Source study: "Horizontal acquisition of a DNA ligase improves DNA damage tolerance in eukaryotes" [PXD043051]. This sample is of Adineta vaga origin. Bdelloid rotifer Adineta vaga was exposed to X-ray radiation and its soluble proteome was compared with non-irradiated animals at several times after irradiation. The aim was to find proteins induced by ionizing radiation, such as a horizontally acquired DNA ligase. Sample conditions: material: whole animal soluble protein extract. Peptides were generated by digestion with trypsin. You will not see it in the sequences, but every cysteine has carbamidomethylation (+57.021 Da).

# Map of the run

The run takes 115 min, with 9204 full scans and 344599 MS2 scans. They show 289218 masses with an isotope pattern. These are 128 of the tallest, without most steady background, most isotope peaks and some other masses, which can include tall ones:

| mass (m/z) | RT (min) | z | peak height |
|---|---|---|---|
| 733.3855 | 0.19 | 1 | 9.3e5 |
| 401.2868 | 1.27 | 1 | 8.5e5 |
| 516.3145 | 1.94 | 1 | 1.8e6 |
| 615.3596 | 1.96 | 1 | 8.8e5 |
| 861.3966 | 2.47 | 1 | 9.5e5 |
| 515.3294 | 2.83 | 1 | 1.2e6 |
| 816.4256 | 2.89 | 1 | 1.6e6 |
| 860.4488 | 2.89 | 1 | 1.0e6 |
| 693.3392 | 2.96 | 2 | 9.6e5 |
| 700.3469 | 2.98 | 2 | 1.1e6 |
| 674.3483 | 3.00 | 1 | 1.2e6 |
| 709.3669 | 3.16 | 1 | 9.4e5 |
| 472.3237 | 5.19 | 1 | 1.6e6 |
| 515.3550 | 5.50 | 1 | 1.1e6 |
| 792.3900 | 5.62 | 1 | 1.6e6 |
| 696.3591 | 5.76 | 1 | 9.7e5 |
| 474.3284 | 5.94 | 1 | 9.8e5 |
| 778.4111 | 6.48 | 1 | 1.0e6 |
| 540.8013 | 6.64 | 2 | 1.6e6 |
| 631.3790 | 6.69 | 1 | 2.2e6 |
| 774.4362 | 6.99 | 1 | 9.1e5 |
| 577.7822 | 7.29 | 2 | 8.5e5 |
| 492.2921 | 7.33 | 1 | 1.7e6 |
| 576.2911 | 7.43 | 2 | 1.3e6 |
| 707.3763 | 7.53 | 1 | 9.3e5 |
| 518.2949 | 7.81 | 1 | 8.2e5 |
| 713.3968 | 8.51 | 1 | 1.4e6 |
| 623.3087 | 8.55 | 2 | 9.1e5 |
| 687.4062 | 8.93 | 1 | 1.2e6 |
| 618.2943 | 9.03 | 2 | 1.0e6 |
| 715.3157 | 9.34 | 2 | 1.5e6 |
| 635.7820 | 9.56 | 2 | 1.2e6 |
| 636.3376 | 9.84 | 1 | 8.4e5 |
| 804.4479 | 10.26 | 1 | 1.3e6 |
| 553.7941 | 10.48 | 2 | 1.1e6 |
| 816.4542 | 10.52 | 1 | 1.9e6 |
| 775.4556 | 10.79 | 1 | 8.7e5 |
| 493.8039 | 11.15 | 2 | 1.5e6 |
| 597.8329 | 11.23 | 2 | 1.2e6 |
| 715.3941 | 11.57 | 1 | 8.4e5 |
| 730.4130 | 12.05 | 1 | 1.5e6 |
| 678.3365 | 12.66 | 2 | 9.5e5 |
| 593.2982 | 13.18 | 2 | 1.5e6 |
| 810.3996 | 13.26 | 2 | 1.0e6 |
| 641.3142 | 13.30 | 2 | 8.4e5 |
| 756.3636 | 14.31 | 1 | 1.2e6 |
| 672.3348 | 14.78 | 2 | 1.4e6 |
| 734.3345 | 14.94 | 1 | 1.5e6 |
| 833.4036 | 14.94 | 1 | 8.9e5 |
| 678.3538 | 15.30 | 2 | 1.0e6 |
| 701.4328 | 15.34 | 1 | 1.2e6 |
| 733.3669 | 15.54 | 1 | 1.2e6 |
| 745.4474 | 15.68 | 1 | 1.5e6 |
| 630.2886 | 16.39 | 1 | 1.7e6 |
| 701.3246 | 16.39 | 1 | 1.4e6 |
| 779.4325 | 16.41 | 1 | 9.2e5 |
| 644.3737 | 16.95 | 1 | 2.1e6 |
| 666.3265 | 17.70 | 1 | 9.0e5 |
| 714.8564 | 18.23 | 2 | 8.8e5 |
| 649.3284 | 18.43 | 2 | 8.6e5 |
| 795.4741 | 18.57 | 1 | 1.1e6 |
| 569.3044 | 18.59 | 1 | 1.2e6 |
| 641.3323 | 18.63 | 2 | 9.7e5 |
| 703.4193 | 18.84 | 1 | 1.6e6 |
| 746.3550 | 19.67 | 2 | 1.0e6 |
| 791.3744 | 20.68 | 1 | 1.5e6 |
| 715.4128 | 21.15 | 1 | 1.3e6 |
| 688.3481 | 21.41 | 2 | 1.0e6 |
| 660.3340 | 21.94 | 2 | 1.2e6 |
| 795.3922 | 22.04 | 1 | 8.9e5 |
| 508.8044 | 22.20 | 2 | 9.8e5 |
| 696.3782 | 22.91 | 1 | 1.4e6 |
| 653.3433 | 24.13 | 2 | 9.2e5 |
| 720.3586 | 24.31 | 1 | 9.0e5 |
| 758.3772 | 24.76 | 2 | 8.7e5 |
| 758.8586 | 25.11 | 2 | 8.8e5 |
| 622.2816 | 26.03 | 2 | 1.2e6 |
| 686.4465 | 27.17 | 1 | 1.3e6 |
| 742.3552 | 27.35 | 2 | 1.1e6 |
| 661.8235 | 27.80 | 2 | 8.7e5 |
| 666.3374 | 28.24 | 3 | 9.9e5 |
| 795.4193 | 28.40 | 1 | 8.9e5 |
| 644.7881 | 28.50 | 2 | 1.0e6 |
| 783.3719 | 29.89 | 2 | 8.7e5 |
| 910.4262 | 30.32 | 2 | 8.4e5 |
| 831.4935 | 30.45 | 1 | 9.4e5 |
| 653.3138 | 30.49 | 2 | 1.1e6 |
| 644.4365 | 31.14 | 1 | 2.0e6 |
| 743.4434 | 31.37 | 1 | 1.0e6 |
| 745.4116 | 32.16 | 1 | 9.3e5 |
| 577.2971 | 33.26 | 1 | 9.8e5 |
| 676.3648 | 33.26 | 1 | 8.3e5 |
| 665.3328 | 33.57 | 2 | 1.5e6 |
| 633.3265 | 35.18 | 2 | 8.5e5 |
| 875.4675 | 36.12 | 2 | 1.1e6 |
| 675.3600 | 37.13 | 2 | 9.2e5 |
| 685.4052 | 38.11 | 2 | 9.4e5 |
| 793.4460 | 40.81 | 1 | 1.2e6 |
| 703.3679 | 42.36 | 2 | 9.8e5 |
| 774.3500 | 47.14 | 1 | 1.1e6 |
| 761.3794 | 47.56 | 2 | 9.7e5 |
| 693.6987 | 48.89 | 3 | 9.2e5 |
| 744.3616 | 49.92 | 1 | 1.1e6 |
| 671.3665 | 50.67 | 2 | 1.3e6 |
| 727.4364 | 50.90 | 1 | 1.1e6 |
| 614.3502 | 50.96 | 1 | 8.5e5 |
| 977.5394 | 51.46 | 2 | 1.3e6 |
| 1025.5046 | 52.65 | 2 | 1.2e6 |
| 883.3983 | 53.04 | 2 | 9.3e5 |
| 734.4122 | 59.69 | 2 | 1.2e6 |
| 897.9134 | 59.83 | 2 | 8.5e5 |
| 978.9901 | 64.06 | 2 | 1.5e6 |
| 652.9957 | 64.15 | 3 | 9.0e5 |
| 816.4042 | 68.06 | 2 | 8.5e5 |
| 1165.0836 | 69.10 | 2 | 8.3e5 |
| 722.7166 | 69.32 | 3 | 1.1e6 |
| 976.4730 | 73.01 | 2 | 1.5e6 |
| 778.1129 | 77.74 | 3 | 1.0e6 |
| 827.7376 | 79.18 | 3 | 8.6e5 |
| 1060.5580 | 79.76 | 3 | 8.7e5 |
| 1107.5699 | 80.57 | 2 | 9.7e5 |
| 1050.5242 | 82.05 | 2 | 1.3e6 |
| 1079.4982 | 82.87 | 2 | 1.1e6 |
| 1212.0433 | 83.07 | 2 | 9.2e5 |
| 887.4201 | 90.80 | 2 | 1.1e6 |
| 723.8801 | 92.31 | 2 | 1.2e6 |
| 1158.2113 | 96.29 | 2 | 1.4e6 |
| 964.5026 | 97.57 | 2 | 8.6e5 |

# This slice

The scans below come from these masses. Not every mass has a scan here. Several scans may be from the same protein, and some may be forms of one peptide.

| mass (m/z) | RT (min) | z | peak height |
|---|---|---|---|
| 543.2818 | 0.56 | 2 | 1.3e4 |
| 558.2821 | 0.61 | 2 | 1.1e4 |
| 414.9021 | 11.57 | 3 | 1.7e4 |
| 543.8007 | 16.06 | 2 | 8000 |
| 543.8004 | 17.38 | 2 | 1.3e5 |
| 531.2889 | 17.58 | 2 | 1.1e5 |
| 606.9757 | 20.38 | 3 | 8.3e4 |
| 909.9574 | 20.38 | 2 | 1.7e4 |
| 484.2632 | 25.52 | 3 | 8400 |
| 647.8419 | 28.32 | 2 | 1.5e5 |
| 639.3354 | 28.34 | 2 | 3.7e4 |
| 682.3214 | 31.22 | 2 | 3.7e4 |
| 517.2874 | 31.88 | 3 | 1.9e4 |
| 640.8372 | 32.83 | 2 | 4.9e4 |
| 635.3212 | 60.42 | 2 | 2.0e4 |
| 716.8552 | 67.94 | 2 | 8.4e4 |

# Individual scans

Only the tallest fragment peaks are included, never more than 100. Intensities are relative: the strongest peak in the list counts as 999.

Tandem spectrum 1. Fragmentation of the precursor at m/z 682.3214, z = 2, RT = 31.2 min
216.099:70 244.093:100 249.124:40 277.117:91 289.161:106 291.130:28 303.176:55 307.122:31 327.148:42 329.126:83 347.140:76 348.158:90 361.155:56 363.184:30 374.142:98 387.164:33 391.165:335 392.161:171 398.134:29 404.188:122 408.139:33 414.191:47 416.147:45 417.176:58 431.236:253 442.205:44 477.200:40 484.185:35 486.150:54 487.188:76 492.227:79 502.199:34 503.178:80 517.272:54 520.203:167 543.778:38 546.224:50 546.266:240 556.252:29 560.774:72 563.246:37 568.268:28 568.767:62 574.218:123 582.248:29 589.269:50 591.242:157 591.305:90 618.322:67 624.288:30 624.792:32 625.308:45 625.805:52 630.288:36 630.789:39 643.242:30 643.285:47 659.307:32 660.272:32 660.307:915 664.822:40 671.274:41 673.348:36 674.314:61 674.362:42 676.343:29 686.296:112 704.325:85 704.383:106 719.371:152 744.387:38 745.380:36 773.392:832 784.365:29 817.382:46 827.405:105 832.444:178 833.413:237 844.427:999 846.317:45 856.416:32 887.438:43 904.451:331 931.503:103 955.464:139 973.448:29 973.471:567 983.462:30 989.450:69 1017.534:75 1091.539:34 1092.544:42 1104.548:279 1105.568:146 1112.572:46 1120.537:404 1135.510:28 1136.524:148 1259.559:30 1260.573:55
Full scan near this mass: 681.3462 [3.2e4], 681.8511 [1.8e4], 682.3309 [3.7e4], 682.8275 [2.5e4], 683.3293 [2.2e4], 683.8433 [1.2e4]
Peak labels:
* 844.427 = y7+
* 660.307 = y5+
* 773.392 = y6+
* 973.471 = y8+
* 1120.537 = y9+
* 391.165 = b3+
* 431.236 = y3+
* 546.266 = y4+
* 520.203 = b4+
* 591.242 = b5+
* 955.464 = y8-H2O+
* 574.218 = b5-NH3+
* 827.405 = y7-NH3+
* 244.093 = b2+
* 277.117 = internal-EF
* 348.158 = internal-FEA
* 704.325 = b6+
* 503.178 = b4-NH3+
* 560.774 = y9++
* 216.099 = a2+
* 303.176 = y2+
* 643.285 = y5-NH3+
* 249.124 = internal-EF-CO
* 477.200 = internal-EFEA
* 563.246 = a5+
Hits: {"NEFEALNDQQR": 0.99}

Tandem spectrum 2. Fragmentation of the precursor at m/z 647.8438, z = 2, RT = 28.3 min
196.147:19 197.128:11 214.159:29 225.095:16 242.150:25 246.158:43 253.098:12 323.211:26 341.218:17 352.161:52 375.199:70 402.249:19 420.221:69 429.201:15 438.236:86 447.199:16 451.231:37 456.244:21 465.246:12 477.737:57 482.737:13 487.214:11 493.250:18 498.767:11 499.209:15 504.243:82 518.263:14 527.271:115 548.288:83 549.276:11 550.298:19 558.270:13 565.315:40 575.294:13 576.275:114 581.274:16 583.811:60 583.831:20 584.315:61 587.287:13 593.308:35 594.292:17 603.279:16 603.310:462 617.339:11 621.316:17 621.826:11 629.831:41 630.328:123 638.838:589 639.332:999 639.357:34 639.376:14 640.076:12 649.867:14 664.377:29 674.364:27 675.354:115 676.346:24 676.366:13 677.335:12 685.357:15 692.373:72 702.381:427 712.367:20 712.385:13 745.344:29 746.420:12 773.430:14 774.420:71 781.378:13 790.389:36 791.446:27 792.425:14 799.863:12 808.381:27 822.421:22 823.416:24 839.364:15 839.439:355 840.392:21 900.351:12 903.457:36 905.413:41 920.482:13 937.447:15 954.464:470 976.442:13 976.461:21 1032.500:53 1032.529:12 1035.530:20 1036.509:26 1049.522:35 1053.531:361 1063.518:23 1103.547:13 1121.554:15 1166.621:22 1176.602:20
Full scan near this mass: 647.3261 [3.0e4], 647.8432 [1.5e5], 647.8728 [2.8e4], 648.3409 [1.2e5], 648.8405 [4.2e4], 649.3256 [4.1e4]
Peak labels:
* 639.332 = p-NH3++
* 638.838 = p-H2O++
* 954.464 = y8+
* 603.310 = y5+
* 702.381 = y6+
* 1053.531 = y9+
* 839.439 = y7+
* 675.354 = b6-NH3+
* 527.271 = y9++
* 576.275 = b5-NH3+
* 438.236 = b4-H2O+
* 504.243 = y4+
* 692.373 = b6+
* 774.420 = b7-NH3+
* 375.199 = y3+
* 420.221 = y7++
* 584.315 = y10++ iso1
* 583.811 = y10++
* 477.737 = y8++
* 1032.500 = b9-NH3+
* 352.161 = internal-VDH
* 246.158 = y2+
* 451.231 = internal-VDHV
* 903.457 = b8-NH3+
* 1049.522 = b9+
* 593.308 = b5+
* 214.159 = a2+
* 664.377 = a6+
* 791.446 = b7+
* 674.364 = b6-H2O+
* 1036.509 = y9-NH3+
* 323.211 = b3-H2O+
* 242.150 = b2+
* 822.421 = y7-NH3+
* 1166.621 = y10+
* 456.244 = b4+
* 1035.530 = y9-H2O+
* 341.218 = b3+
* 937.447 = y8-NH3+
* 429.201 = internal-VEEA
* 685.357 = y6-NH3+
* 773.430 = b7-H2O+
* 518.263 = y9-H2O++
* 1103.547 = b10-NH3+
* 575.294 = b5-H2O+
* 920.482 = b8+
* 465.246 = internal-IVDH
* 487.214 = y4-NH3+
Hits: {"QIVDHVVEEAR": 0.99}

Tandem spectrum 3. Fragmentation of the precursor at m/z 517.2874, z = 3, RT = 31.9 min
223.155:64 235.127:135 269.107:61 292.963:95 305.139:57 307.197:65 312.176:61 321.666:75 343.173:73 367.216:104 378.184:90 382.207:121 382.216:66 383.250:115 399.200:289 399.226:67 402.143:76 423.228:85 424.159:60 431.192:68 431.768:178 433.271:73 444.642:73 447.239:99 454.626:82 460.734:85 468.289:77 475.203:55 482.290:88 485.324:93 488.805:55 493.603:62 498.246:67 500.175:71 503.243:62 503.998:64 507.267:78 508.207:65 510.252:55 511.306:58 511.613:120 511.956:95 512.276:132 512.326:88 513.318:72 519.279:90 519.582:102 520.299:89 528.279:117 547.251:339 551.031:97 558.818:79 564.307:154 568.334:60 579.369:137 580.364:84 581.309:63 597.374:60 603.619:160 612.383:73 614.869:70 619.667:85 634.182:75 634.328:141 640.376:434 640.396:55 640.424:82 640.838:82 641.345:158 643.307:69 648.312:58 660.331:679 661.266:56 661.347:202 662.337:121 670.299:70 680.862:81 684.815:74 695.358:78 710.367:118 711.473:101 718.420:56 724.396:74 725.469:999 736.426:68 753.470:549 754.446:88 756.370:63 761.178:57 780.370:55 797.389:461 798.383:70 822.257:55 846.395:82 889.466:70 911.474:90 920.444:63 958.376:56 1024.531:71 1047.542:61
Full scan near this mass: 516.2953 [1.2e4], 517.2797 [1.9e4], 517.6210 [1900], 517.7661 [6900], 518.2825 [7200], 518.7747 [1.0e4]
Peak labels:
* 725.469 = a6+
* 660.331 = y5+
* 753.470 = b6+
* 797.389 = y6+
* 640.376 = b5+
* 547.251 = y4+
* 399.200 = y6++
* 382.207 = b3-NH3+
* 511.613 = p-NH3+++
* 710.367 = y11-NH3++
* 512.326 = b4+
* 640.838 = y10++
* 321.666 = y5-H2O++
* 612.383 = a5+
* 643.307 = y5-NH3+
* 736.426 = b6-NH3+
* 312.176 = b5-NH3++
* 780.370 = y6-NH3+
Hits: {"IRELQLHIDQER": 0.99}

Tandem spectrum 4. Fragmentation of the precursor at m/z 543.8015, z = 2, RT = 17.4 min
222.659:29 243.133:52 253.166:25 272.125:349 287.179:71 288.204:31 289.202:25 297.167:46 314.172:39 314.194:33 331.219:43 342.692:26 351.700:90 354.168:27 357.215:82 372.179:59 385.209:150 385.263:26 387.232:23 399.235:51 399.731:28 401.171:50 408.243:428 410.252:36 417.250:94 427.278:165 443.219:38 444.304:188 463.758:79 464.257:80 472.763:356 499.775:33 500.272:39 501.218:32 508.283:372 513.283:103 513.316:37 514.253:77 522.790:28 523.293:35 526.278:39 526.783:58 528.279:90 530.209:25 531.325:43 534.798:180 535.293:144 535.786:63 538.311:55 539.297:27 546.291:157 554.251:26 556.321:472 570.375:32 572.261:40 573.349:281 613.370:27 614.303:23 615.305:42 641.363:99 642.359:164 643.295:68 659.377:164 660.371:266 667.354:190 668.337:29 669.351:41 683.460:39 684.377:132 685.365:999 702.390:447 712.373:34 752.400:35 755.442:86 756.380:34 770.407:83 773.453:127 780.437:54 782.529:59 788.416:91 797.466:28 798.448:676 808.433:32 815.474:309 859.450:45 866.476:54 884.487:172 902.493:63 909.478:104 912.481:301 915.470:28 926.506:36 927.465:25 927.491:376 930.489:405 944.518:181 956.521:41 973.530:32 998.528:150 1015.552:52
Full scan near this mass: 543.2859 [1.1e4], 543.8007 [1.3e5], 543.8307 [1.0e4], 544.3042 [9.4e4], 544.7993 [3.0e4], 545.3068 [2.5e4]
Peak labels:
* 685.365 = y5-NH3+
* 798.448 = y6-NH3+
* 556.321 = y4-NH3+
* 702.390 = y5+
* 408.243 = y6++
* 927.491 = y7-NH3+
* 508.283 = y8++
* 472.763 = y7++
* 272.125 = b3+
* 815.474 = y6+
* 912.481 = b8+
* 573.349 = y4+
* 444.304 = y3+
* 944.518 = y7+
* 534.798 = p-H2O++
* 884.487 = a8+
* 427.278 = y3-NH3+
* 385.209 = b4+
* 998.528 = y8-NH3+
* 535.293 = p-NH3++
* 684.377 = y5-H2O+
* 351.700 = y5++
* 528.279 = internal-EELR
* 357.215 = a4+
* 464.257 = y7-H2O++ iso1
* 463.758 = y7-H2O++
* 514.253 = b5+
* 287.179 = y4++
* 643.295 = b6+
* 372.179 = internal-EIE
* 243.133 = internal-EI
* 1015.552 = y8+
* 399.235 = y6-H2O++
* 331.219 = y2+
* 314.172 = internal-AEI
* 926.506 = y7-H2O+
* 756.380 = b7+
* 314.194 = y2-NH3+
* 501.218 = internal-EIEE
* 797.466 = y6-H2O+
* 399.731 = y6-NH3++
* 354.168 = internal-EIE-H2O
* 342.692 = y5-H2O++
Hits: {"AAEIEELRR": 0.99}

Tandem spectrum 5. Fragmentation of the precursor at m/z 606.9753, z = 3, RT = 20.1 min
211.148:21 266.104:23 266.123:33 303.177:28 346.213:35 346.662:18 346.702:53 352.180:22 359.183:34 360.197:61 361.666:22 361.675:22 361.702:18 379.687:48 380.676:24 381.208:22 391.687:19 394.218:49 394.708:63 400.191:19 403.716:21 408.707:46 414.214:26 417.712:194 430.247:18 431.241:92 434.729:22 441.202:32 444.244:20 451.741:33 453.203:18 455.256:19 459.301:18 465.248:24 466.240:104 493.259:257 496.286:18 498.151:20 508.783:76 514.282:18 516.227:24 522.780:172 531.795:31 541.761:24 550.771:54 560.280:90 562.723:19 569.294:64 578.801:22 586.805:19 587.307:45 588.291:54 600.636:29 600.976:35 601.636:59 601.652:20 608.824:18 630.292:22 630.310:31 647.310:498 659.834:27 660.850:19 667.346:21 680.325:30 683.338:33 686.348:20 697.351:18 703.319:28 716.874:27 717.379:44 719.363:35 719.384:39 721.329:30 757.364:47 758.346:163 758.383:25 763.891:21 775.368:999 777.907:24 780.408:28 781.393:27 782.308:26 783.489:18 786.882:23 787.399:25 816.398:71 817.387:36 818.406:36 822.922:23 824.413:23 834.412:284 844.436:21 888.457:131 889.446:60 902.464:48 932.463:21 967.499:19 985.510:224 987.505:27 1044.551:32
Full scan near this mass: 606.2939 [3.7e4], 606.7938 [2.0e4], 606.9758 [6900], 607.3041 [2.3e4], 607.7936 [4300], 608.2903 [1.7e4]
Peak labels:
* 775.368 = y6+
* 647.310 = y5+
* 834.412 = b7+
* 493.259 = y8++
* 985.510 = y8+
* 417.712 = b7++
* 522.780 = b9++
* 758.346 = y6-NH3+
* 888.457 = y7+
* 466.240 = b8++
* 431.241 = y3+
* 560.280 = y4+
* 816.398 = b7-H2O+
* 360.197 = b6++
* 588.291 = b5-H2O+
* 550.771 = y9++
* 394.218 = b3+
* 757.364 = y6-H2O+
* 408.707 = b7-H2O++
* 719.384 = b6+
* 817.387 = b7-NH3+
* 600.976 = p-H2O+++
* 683.338 = internal-PIQSEQ
* 266.123 = b2+
* 441.202 = internal-PDLD
* 1044.551 = b9+
* 303.177 = y2+
* 414.214 = y3-NH3+
* 541.761 = y9-H2O++
* 630.292 = y5-NH3+
* 586.805 = b10++
* 967.499 = y8-H2O+
Hits: {"HQKPDLDPIQSEQQR": 0.99}

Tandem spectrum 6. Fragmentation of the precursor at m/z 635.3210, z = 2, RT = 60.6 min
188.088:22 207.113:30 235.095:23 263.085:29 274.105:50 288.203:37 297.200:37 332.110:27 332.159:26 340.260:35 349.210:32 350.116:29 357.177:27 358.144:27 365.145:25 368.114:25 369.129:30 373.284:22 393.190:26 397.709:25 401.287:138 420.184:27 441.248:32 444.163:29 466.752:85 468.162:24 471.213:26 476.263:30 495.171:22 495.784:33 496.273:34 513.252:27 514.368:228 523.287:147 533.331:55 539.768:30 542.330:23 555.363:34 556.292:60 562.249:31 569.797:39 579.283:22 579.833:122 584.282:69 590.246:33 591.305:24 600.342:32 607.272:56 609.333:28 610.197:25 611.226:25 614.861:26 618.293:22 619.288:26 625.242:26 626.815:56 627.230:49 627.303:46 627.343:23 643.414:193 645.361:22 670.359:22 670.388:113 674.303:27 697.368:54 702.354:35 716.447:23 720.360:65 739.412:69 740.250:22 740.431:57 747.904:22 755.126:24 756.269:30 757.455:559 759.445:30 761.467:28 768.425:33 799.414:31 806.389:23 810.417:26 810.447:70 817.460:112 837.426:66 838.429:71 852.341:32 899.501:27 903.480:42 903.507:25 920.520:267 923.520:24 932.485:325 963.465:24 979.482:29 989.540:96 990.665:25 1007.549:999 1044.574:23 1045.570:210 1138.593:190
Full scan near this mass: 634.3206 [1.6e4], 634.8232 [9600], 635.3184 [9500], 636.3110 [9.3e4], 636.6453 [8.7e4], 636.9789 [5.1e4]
Peak labels:
* 1007.549 = y8+
* 757.455 = y6+
* 920.520 = y7+
* 514.368 = y4+
* 643.414 = y5+
* 1138.593 = y9+
* 401.287 = y3+
* 989.540 = y8-H2O+
* 740.431 = y6-NH3+
* 627.230 = b5+
* 569.797 = y9++
* 288.203 = y2+
* 340.260 = internal-LIL
* 756.269 = b6+
* 350.116 = b3+
* 263.085 = b2+
* 332.110 = b3-H2O+
* 357.177 = internal-NEL
* 365.145 = internal-SYN
* 610.197 = b5-NH3+
* 235.095 = a2+
* 495.171 = b4-H2O+
Hits: {"MMSYNELILR": 0.99}

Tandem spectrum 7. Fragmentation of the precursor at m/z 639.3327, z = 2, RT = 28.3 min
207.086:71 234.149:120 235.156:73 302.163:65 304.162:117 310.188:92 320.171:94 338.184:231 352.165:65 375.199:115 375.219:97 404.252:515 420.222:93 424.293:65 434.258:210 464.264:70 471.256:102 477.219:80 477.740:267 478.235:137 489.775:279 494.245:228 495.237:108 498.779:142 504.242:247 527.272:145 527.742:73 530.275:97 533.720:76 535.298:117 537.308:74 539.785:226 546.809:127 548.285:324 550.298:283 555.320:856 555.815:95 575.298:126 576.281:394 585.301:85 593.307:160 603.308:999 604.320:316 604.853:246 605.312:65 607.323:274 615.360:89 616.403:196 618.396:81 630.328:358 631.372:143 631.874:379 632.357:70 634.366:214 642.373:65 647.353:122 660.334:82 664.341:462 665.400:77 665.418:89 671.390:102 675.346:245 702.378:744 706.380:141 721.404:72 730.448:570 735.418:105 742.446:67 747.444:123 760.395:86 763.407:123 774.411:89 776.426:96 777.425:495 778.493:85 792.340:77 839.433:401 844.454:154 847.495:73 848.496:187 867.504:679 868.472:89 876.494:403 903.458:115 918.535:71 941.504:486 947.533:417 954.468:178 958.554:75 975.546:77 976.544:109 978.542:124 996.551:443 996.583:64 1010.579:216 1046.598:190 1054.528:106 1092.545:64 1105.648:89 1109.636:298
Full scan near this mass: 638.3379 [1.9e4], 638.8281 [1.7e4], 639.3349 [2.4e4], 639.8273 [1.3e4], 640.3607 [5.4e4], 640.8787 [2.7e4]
Compared with scan 2, the neutral mass is about 17.02 Da lighter. Recurring here: scan 2's y4+, y5+, y6+, y7+, y7++, y8+, y8++ and y9++. Shifted by that mass: that scan's b5+ to 576.281, b6+ to 675.346, b7+ to 774.411, b8+ to 903.458.
Peak labels:
* 603.308 = y5+
* 702.378 = y6+
* 839.433 = y7+
* 576.281 = b5+
* 630.328 = p-H2O++
* 548.285 = a5+
* 477.740 = y8++
* 504.242 = y4+
* 675.346 = b6+
* 954.468 = y8+
* 527.272 = y9++
* 575.298 = y10-NH3++
* 647.353 = a6+
* 903.458 = b8+
* 375.199 = y3+
* 420.222 = y7++
* 774.411 = b7+
* 585.301 = y5-H2O+
* 302.163 = y5++
Hits: {"(pyro)-QIVDHVVEEAR": 0.99}

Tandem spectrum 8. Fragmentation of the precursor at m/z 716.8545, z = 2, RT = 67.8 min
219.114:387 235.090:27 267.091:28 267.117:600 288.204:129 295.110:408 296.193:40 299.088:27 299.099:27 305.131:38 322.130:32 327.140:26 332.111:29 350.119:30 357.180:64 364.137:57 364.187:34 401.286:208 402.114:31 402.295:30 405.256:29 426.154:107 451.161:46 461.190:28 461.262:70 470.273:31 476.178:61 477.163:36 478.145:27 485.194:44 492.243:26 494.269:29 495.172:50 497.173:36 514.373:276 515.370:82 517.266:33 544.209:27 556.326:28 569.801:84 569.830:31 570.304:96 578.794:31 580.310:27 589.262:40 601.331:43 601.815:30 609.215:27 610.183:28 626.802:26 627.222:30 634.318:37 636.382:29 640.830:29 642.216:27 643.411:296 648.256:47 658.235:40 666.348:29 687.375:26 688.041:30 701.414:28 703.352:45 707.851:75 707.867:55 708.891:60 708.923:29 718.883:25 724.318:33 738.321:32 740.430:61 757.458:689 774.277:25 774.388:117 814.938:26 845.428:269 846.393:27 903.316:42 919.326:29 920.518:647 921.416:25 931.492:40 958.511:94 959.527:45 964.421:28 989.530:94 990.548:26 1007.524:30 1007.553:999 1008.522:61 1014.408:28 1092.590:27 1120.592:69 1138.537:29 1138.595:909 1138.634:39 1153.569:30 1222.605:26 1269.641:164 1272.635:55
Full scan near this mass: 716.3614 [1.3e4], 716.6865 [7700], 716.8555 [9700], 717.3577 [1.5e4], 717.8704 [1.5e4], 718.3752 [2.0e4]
Against scan 6, the neutral mass is about 163.07 Da heavier. Recurring here: scan 6's y3+, y4+, y5+, y6+, y7+, y8+, y9+ and y9++. Shifted by that mass: that scan's b2+ to 426.154 (b3+ here), b6+ to 919.326 (b7+ here).
Peak labels:
* 1007.553 = y8+
* 1138.595 = y9+
* 757.458 = y6+
* 920.518 = y7+
* 267.117 = a2+
* 295.110 = b2+
* 643.411 = y5+
* 514.373 = y4+
* 401.286 = y3+
* 1269.641 = y10+
* 288.204 = y2+
* 426.154 = b3+
* 570.304 = y9++ iso1
* 989.530 = y8-H2O+
* 569.801 = y9++
* 707.851 = p-H2O++
* 1120.592 = y9-H2O+
* 357.180 = internal-NEL
* 740.430 = y6-NH3+
* 495.172 = b4-H2O+
* 658.235 = b5-H2O+
* 350.119 = internal-MMS
* 332.111 = internal-MMS-H2O
* 919.326 = b7+
* 1014.408 = b8-H2O+
* 626.802 = y10-NH3++
Hits: {"YMMSYNELILR": 0.99}

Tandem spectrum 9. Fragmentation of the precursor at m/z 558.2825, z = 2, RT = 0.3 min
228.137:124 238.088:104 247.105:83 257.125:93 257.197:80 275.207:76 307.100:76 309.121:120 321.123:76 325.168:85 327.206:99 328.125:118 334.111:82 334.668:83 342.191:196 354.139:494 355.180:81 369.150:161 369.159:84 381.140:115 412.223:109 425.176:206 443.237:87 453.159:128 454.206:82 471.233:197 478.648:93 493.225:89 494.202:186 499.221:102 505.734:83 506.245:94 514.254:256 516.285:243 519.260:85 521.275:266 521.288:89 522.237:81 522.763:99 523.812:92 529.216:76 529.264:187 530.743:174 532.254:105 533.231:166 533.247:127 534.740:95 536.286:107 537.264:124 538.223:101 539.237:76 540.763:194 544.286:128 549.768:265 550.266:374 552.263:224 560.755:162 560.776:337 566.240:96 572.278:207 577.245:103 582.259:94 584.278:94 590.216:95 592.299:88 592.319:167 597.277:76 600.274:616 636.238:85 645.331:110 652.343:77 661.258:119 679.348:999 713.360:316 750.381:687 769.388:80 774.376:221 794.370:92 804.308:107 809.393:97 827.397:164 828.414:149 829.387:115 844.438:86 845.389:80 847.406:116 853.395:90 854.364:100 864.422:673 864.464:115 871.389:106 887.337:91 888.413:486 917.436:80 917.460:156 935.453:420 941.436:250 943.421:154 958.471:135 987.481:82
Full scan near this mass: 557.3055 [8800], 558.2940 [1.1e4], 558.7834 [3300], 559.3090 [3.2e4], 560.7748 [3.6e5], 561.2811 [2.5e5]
Peak labels:
* 600.274 = b5+
* 888.413 = y7+
* 713.360 = b6+
* 549.768 = p-NH3++
* 514.254 = y8-NH3++
* 941.436 = b8+
* 516.285 = y4+
* 774.376 = y6+
* 572.278 = a5+
* 471.233 = b4+
* 342.191 = b3+
* 827.397 = b7+
* 645.331 = y5+
* 871.389 = y7-NH3+
* 522.763 = y8++
* 809.393 = b7-H2O+
* 582.259 = b5-H2O+
* 443.237 = a4+
* 325.168 = b3-NH3+
* 454.206 = b4-NH3+
Hits: {"ARNEELNNR": 0.99}

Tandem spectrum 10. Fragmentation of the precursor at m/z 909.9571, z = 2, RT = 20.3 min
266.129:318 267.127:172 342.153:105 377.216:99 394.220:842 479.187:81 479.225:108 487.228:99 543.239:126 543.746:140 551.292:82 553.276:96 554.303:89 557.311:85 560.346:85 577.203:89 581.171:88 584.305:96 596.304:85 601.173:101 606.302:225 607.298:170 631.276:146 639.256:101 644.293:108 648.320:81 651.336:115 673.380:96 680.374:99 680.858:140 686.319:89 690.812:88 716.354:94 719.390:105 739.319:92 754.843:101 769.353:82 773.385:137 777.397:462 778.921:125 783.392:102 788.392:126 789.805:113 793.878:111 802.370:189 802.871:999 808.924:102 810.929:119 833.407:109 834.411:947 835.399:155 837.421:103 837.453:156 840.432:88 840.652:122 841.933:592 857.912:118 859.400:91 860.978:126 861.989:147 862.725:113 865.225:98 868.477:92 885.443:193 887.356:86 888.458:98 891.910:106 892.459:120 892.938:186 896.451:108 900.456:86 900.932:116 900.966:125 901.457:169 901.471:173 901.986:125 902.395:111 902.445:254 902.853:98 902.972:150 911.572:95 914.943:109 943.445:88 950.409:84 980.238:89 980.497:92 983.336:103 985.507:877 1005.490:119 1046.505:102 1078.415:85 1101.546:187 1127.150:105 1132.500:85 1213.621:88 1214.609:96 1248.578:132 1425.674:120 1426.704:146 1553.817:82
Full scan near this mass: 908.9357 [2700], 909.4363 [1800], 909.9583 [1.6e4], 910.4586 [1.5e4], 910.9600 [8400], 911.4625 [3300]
The same neutral mass as scan 5, at another charge and at about the same time. Shared peaks include scan 5's b2+, b3+, b6+, b7+, y7+ and y8+.
Peak labels:
* 834.411 = b7+
* 985.507 = y8+
* 394.220 = b3+
* 777.397 = y13++
* 266.129 = b2+
* 606.302 = b5+
* 901.471 = p-H2O++ iso1
* 901.457 = p-NH3++
* 900.966 = p-H2O++
* 1425.674 = y12+
* 651.336 = internal-PDLDPI
* 719.390 = b6+
* 888.458 = y7+
* 686.319 = b12-NH3++
* 1213.621 = y10+
* 1553.817 = y13+
Hits: {"HQKPDLDPIQSEQQR": 0.90}

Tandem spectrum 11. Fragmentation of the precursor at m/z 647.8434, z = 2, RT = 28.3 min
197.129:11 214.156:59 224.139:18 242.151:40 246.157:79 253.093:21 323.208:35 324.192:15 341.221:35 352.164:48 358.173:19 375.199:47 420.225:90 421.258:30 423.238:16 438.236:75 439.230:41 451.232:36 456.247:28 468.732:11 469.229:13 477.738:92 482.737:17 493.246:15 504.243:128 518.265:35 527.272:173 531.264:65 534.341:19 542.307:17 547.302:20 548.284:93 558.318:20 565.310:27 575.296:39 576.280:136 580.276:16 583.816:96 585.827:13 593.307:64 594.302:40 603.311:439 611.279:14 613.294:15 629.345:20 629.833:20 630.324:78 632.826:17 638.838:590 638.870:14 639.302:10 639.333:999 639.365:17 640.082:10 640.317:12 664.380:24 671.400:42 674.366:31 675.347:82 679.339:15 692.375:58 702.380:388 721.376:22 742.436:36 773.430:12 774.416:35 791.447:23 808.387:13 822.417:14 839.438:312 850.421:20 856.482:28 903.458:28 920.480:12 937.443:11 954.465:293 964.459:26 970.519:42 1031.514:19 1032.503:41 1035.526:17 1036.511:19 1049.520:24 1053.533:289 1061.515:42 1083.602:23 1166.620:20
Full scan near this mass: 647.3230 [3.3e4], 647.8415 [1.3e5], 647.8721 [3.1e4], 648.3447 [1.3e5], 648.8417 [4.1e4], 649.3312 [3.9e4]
Same precursor as scan 2 and at about the same time. The peaks in common include that scan's y7+, y7++, y8+, y8++, y9+, y9++, y10+ and y10++.
Peak labels:
* 639.333 = p-NH3++
* 638.838 = p-H2O++
* 603.311 = y5+
* 702.380 = y6+
* 839.438 = y7+
* 954.465 = y8+
* 1053.533 = y9+
* 527.272 = y9++
* 576.280 = b5-NH3+
* 504.243 = y4+
* 583.816 = y10++
* 477.738 = y8++
* 420.225 = y7++
* 675.347 = b6-NH3+
* 246.157 = y2+
* 438.236 = b4-H2O+
* 593.307 = b5+
* 214.156 = a2+
* 692.375 = b6+
* 352.164 = internal-VDH
* 375.199 = y3+
* 1032.503 = b9-NH3+
* 242.151 = b2+
* 575.296 = b5-H2O+
* 451.232 = internal-VDHV
* 341.221 = b3+
* 774.416 = b7-NH3+
* 323.208 = b3-H2O+
* 518.265 = y9-H2O++
* 674.366 = b6-H2O+
* 456.247 = b4+
* 903.458 = b8-NH3+
* 565.310 = a5+
* 1049.520 = b9+
* 664.380 = a6+
* 791.447 = b7+
* 253.093 = internal-DH
* 1166.620 = y10+
* 358.173 = y3-NH3+
* 1031.514 = b9-H2O+
* 1036.511 = y9-NH3+
* 224.139 = b2-H2O+
* 1035.526 = y9-H2O+
* 324.192 = b3-NH3+
* 822.417 = y7-NH3+
* 469.229 = y8-NH3++
* 773.430 = b7-H2O+
* 920.480 = b8+
* 937.443 = y8-NH3+
* 468.732 = y8-H2O++
Hits: {"QIVDHVVEEAR": 0.99}

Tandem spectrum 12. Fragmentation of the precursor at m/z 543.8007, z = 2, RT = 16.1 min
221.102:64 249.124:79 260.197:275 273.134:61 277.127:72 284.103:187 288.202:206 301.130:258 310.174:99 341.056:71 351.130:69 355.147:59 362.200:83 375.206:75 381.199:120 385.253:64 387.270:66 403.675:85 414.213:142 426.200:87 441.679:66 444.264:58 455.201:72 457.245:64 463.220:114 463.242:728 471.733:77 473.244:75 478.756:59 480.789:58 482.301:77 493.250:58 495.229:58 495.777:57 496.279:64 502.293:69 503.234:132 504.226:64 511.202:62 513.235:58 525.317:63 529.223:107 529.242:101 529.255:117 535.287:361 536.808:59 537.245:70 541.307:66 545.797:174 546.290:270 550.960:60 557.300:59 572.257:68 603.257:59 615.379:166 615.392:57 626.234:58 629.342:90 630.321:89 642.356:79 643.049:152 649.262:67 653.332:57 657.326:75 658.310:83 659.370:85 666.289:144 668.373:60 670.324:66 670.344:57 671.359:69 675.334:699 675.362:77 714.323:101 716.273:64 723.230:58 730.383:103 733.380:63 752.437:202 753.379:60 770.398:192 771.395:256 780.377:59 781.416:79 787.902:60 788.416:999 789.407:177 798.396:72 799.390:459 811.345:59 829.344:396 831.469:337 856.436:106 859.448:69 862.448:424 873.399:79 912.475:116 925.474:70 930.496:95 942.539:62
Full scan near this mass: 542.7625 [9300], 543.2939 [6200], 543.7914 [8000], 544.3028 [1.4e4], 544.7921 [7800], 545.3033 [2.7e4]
Peak labels:
* 788.416 = y6+
* 799.390 = b7+
* 535.287 = p-NH3++
* 546.290 = y4+
* 771.395 = a7+
* 288.202 = y2+
* 770.398 = y6-H2O+
* 529.255 = y4-NH3+
* 912.475 = b8+
* 659.370 = y5+
* 642.356 = a6+
* 859.448 = y7+
* 541.307 = b5+
* 670.344 = b6+
Hits: {"RAAEIEELR": 0.95}

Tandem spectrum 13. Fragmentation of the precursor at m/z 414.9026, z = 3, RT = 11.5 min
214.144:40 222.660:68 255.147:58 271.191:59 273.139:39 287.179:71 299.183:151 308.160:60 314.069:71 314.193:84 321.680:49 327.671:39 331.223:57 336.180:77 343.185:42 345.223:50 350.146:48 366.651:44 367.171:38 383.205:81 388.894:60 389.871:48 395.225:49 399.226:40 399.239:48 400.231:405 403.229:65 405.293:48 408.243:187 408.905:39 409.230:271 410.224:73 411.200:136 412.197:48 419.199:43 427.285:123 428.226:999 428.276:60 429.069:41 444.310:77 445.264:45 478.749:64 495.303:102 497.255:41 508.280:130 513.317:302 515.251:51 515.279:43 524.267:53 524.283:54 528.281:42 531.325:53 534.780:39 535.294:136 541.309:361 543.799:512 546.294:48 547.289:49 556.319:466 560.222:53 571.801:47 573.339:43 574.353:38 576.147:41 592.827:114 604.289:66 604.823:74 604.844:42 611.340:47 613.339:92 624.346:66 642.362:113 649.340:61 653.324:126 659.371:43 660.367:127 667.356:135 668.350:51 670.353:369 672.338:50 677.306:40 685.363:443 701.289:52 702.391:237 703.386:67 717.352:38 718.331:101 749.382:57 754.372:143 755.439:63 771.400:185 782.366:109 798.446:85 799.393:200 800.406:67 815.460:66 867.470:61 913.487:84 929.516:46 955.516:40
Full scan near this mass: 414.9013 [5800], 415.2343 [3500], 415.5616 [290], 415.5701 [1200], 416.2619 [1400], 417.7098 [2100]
Relative to scan 4, the neutral mass is about 156.10 Da heavier. Recurring here: scan 4's y2+, y3+, y4+, y4++, y5+, y6+, y6++ and y8++. Moved by the same mass: that scan's b3+ to 428.226 (b4+ here), b4+ to 541.309 (b5+ here), b5+ to 670.353 (b6+ here), b6+ to 799.393 (b7+ here).
Peak labels:
* 428.226 = b4+
* 543.799 = y9++
* 556.319 = y4-NH3+
* 685.363 = y5-NH3+
* 400.231 = a4+
* 670.353 = b6+
* 541.309 = b5+
* 513.317 = a5+
* 409.230 = p-NH3+++
* 702.391 = y5+
* 799.393 = b7+
* 408.243 = y6++
* 771.400 = a7+
* 299.183 = b3+
* 411.200 = b4-NH3+
* 535.294 = y9-NH3++
* 508.280 = y8++
* 653.324 = b6-NH3+
* 427.285 = y3-NH3+
* 642.362 = a6+
* 782.366 = b7-NH3+
* 798.446 = y6-NH3+
* 314.193 = y2-NH3+
* 444.310 = y3+
* 287.179 = y4++
* 222.660 = y3++
* 815.460 = y6+
* 271.191 = a3+
* 331.223 = y2+
* 524.283 = b5-NH3+
* 399.239 = y6-H2O++
* 573.339 = y4+
* 528.281 = internal-EELR
* 343.185 = y5-NH3++
* 214.144 = y3-NH3++
* 408.905 = p-H2O+++
Hits: {"RAAEIEELRR": 0.99}

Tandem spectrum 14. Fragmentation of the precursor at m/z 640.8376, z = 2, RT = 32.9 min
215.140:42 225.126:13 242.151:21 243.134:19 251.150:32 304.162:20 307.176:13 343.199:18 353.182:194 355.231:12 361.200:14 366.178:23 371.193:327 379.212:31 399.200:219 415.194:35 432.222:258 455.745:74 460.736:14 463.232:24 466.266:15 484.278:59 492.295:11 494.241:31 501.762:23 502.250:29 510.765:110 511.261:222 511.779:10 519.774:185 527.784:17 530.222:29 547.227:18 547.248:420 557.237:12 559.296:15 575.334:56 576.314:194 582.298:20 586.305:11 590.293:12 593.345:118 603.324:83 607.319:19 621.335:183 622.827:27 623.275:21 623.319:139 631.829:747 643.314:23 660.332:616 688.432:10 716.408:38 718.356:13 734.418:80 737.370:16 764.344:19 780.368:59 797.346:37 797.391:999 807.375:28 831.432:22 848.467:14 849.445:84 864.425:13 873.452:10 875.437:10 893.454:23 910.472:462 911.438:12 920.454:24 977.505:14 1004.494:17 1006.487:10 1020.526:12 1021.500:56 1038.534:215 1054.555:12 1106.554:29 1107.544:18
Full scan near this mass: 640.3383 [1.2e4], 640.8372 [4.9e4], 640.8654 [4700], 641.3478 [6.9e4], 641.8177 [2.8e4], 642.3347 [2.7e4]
Relative to scan 3, the neutral mass is about 269.18 Da lighter. The peaks in common include that scan's y4+, y5+, y6+ and y6++. Shifted by that mass: that scan's b5+ to 371.193 (b3+ here), b6+ to 484.278 (b4+ here).
Peak labels:
* 797.391 = y6+
* 631.829 = p-H2O++
* 660.332 = y5+
* 910.472 = y7+
* 547.248 = y4+
* 371.193 = b3+
* 432.222 = y3+
* 511.261 = y8-NH3++
* 399.200 = y6++
* 1038.534 = y8+
* 353.182 = b3-H2O+
* 576.314 = y9++
* 519.774 = y8++
* 621.335 = b5+
* 593.345 = a5+
* 510.765 = y8-H2O++
* 849.445 = b7+
* 603.324 = b5-H2O+
* 734.418 = b6+
* 455.745 = y7++
* 780.368 = y6-NH3+
* 484.278 = b4+
* 1021.500 = y8-NH3+
* 215.140 = a2+
* 716.408 = b6-H2O+
* 415.194 = y3-NH3+
* 251.150 = internal-LH
* 379.212 = internal-QLH
* 530.222 = y4-NH3+
* 1106.554 = b9+
* 366.178 = internal-HID
* 643.314 = y5-NH3+
* 893.454 = y7-NH3+
* 831.432 = b7-H2O+
* 242.151 = internal-LQ
* 304.162 = y2+
* 243.134 = b2+
* 343.199 = a3+
* 466.266 = b4-H2O+
* 977.505 = b8+
* 225.126 = b2-H2O+
* 1020.526 = y8-H2O+
* 492.295 = internal-LQLH
Hits: {"ELQLHIDQER": 0.99}

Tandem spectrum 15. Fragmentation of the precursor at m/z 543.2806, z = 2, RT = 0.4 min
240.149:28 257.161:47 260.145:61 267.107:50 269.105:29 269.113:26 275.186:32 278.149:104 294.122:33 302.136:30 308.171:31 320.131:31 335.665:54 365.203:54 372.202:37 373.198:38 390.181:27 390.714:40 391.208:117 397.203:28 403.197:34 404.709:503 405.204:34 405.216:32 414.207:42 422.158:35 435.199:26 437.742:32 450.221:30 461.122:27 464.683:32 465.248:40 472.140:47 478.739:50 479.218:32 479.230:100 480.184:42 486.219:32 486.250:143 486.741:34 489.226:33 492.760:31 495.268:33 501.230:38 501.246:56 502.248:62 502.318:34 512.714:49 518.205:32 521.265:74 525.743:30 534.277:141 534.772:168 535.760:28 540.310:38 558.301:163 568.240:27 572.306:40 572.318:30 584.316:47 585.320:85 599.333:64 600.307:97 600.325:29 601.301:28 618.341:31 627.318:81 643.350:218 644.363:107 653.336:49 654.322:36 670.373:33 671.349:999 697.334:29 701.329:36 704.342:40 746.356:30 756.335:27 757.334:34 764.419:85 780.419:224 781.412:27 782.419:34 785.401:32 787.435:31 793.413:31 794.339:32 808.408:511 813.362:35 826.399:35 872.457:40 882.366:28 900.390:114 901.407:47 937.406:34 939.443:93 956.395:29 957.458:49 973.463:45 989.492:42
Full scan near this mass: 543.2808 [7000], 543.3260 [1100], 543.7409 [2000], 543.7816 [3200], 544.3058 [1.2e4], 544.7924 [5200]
Peak labels:
* 671.349 = b6+
* 808.408 = b7+
* 404.709 = b7++
* 780.419 = a7+
* 643.350 = a6+
* 534.772 = p-NH3++
* 486.250 = y4+
* 534.277 = p-H2O++
* 278.149 = y2+
* 600.307 = b5+
* 939.443 = b8+
* 585.320 = y5+
* 260.145 = y2-H2O+
* 501.246 = b4+
* 653.336 = b6-H2O+
* 372.202 = b3+
* 654.322 = b6-NH3+
* 492.760 = y8++
* 308.171 = internal-VAH
* 572.318 = a5+
* 697.334 = y6-NH3+
* 269.105 = internal-HM
* 397.203 = y3-H2O+
* 240.149 = b2-H2O+
Hits: {"TRNEVAHMK": 0.99}

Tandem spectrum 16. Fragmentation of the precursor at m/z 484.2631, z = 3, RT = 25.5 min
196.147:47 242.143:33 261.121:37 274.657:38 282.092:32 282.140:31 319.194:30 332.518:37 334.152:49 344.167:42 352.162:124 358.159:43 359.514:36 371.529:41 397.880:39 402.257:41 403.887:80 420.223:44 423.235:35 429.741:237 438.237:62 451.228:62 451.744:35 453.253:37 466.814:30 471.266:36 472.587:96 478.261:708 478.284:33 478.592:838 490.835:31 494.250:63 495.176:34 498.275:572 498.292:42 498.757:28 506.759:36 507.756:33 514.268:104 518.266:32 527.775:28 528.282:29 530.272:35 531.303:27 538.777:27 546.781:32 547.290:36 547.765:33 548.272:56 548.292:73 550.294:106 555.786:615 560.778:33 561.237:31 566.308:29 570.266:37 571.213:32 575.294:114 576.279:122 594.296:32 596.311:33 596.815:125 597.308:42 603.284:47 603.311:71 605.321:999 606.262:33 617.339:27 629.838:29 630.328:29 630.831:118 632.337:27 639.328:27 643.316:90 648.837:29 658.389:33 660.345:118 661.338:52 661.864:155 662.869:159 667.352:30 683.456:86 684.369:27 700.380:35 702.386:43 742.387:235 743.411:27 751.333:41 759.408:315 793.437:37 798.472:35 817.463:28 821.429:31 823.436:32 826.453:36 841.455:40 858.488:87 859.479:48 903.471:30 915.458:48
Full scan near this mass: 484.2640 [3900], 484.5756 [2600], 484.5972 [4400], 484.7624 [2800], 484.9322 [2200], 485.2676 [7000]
Relative to scan 2, this peptide measures about 156.09 Da heavier. Shifted by that mass: scan 2's y2+ to 402.257 (y3+ here), y3+ to 531.303 (y4+ here), y4+ to 660.345 (y5+ here), y5+ to 759.408 (y6+ here), y6+ to 858.488 (y7+ here).
Peak labels:
* 605.321 = y10++
* 478.592 = p-NH3+++
* 478.261 = p-H2O+++
* 555.786 = y9++
* 498.275 = y8++
* 759.408 = y6+
* 429.741 = y7++
* 742.387 = y6-NH3+
* 661.864 = y11++
* 596.815 = y10-NH3++
* 352.162 = internal-VDH
* 576.279 = b5-NH3+
* 660.345 = y5+
* 575.294 = b5-H2O+
* 514.268 = y4-NH3+
* 643.316 = y5-NH3+
* 858.488 = y7+
* 438.237 = b4-H2O+
* 451.228 = internal-VDHV
* 358.159 = internal-VEE
* 402.257 = y3+
* 841.455 = y7-NH3+
* 451.744 = b8-H2O++
* 596.311 = y10-H2O++
* 560.778 = b10++
* 546.781 = y9-H2O++
* 903.471 = b8-NH3+
* 629.838 = b11-H2O++
* 630.328 = b11-NH3++
* 531.303 = y4+
Hits: {"QIVDHVVEEARR": 0.99}

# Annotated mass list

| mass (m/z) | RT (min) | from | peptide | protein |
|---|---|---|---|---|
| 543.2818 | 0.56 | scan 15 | TRNEVAHMK | IF rod domain-containing protein (A0A813RAY7) |
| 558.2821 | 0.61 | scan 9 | ARNEELNNR | IF rod domain-containing protein (A0A813RAY7) |
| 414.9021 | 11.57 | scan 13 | RAAEIEELRR | IF rod domain-containing protein (A0A813RAY7) |
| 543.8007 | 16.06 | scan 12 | RAAEIEELR | IF rod domain-containing protein (A0A813RAY7) |
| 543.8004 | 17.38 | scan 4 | AAEIEELRR | IF rod domain-containing protein (A0A813RAY7) |
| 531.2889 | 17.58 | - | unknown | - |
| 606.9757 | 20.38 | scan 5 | HQKPDLDPIQSEQQR | IF rod domain-containing protein (A0A813RAY7) |
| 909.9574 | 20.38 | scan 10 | HQKPDLDPIQSEQQR | IF rod domain-containing protein (A0A813RAY7) |
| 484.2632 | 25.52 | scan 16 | QIVDHVVEEARR | IF rod domain-containing protein (A0A813RAY7) |
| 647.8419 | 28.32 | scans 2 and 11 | QIVDHVVEEAR | IF rod domain-containing protein (A0A813RAY7) |
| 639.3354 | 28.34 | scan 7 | (pyro)-QIVDHVVEEAR | IF rod domain-containing protein (A0A813RAY7) |
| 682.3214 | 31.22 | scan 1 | NEFEALNDQQR | IF rod domain-containing protein (A0A813RAY7) |
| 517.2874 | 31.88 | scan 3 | IRELQLHIDQER | IF rod domain-containing protein (A0A813RAY7) |
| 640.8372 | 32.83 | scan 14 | ELQLHIDQER | IF rod domain-containing protein (A0A813RAY7) |
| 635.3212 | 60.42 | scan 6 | MMSYNELILR | IF rod domain-containing protein (A0A813RAY7) |
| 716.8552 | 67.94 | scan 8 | YMMSYNELILR | IF rod domain-containing protein (A0A813RAY7) |

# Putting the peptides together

- Scans 1, 2, 3, 4, 5, 6, 7, 8, 9, 10, 11, 12, 13, 14, 15 and 16: 13 peptides of IF rod domain-containing protein (EDS130_LOCUS3752, A0A813RAY7, Adineta ricciae). These scans cover residues 615-625, 632-657, 670-699, 709-718 and 759-770 of its 844 residues.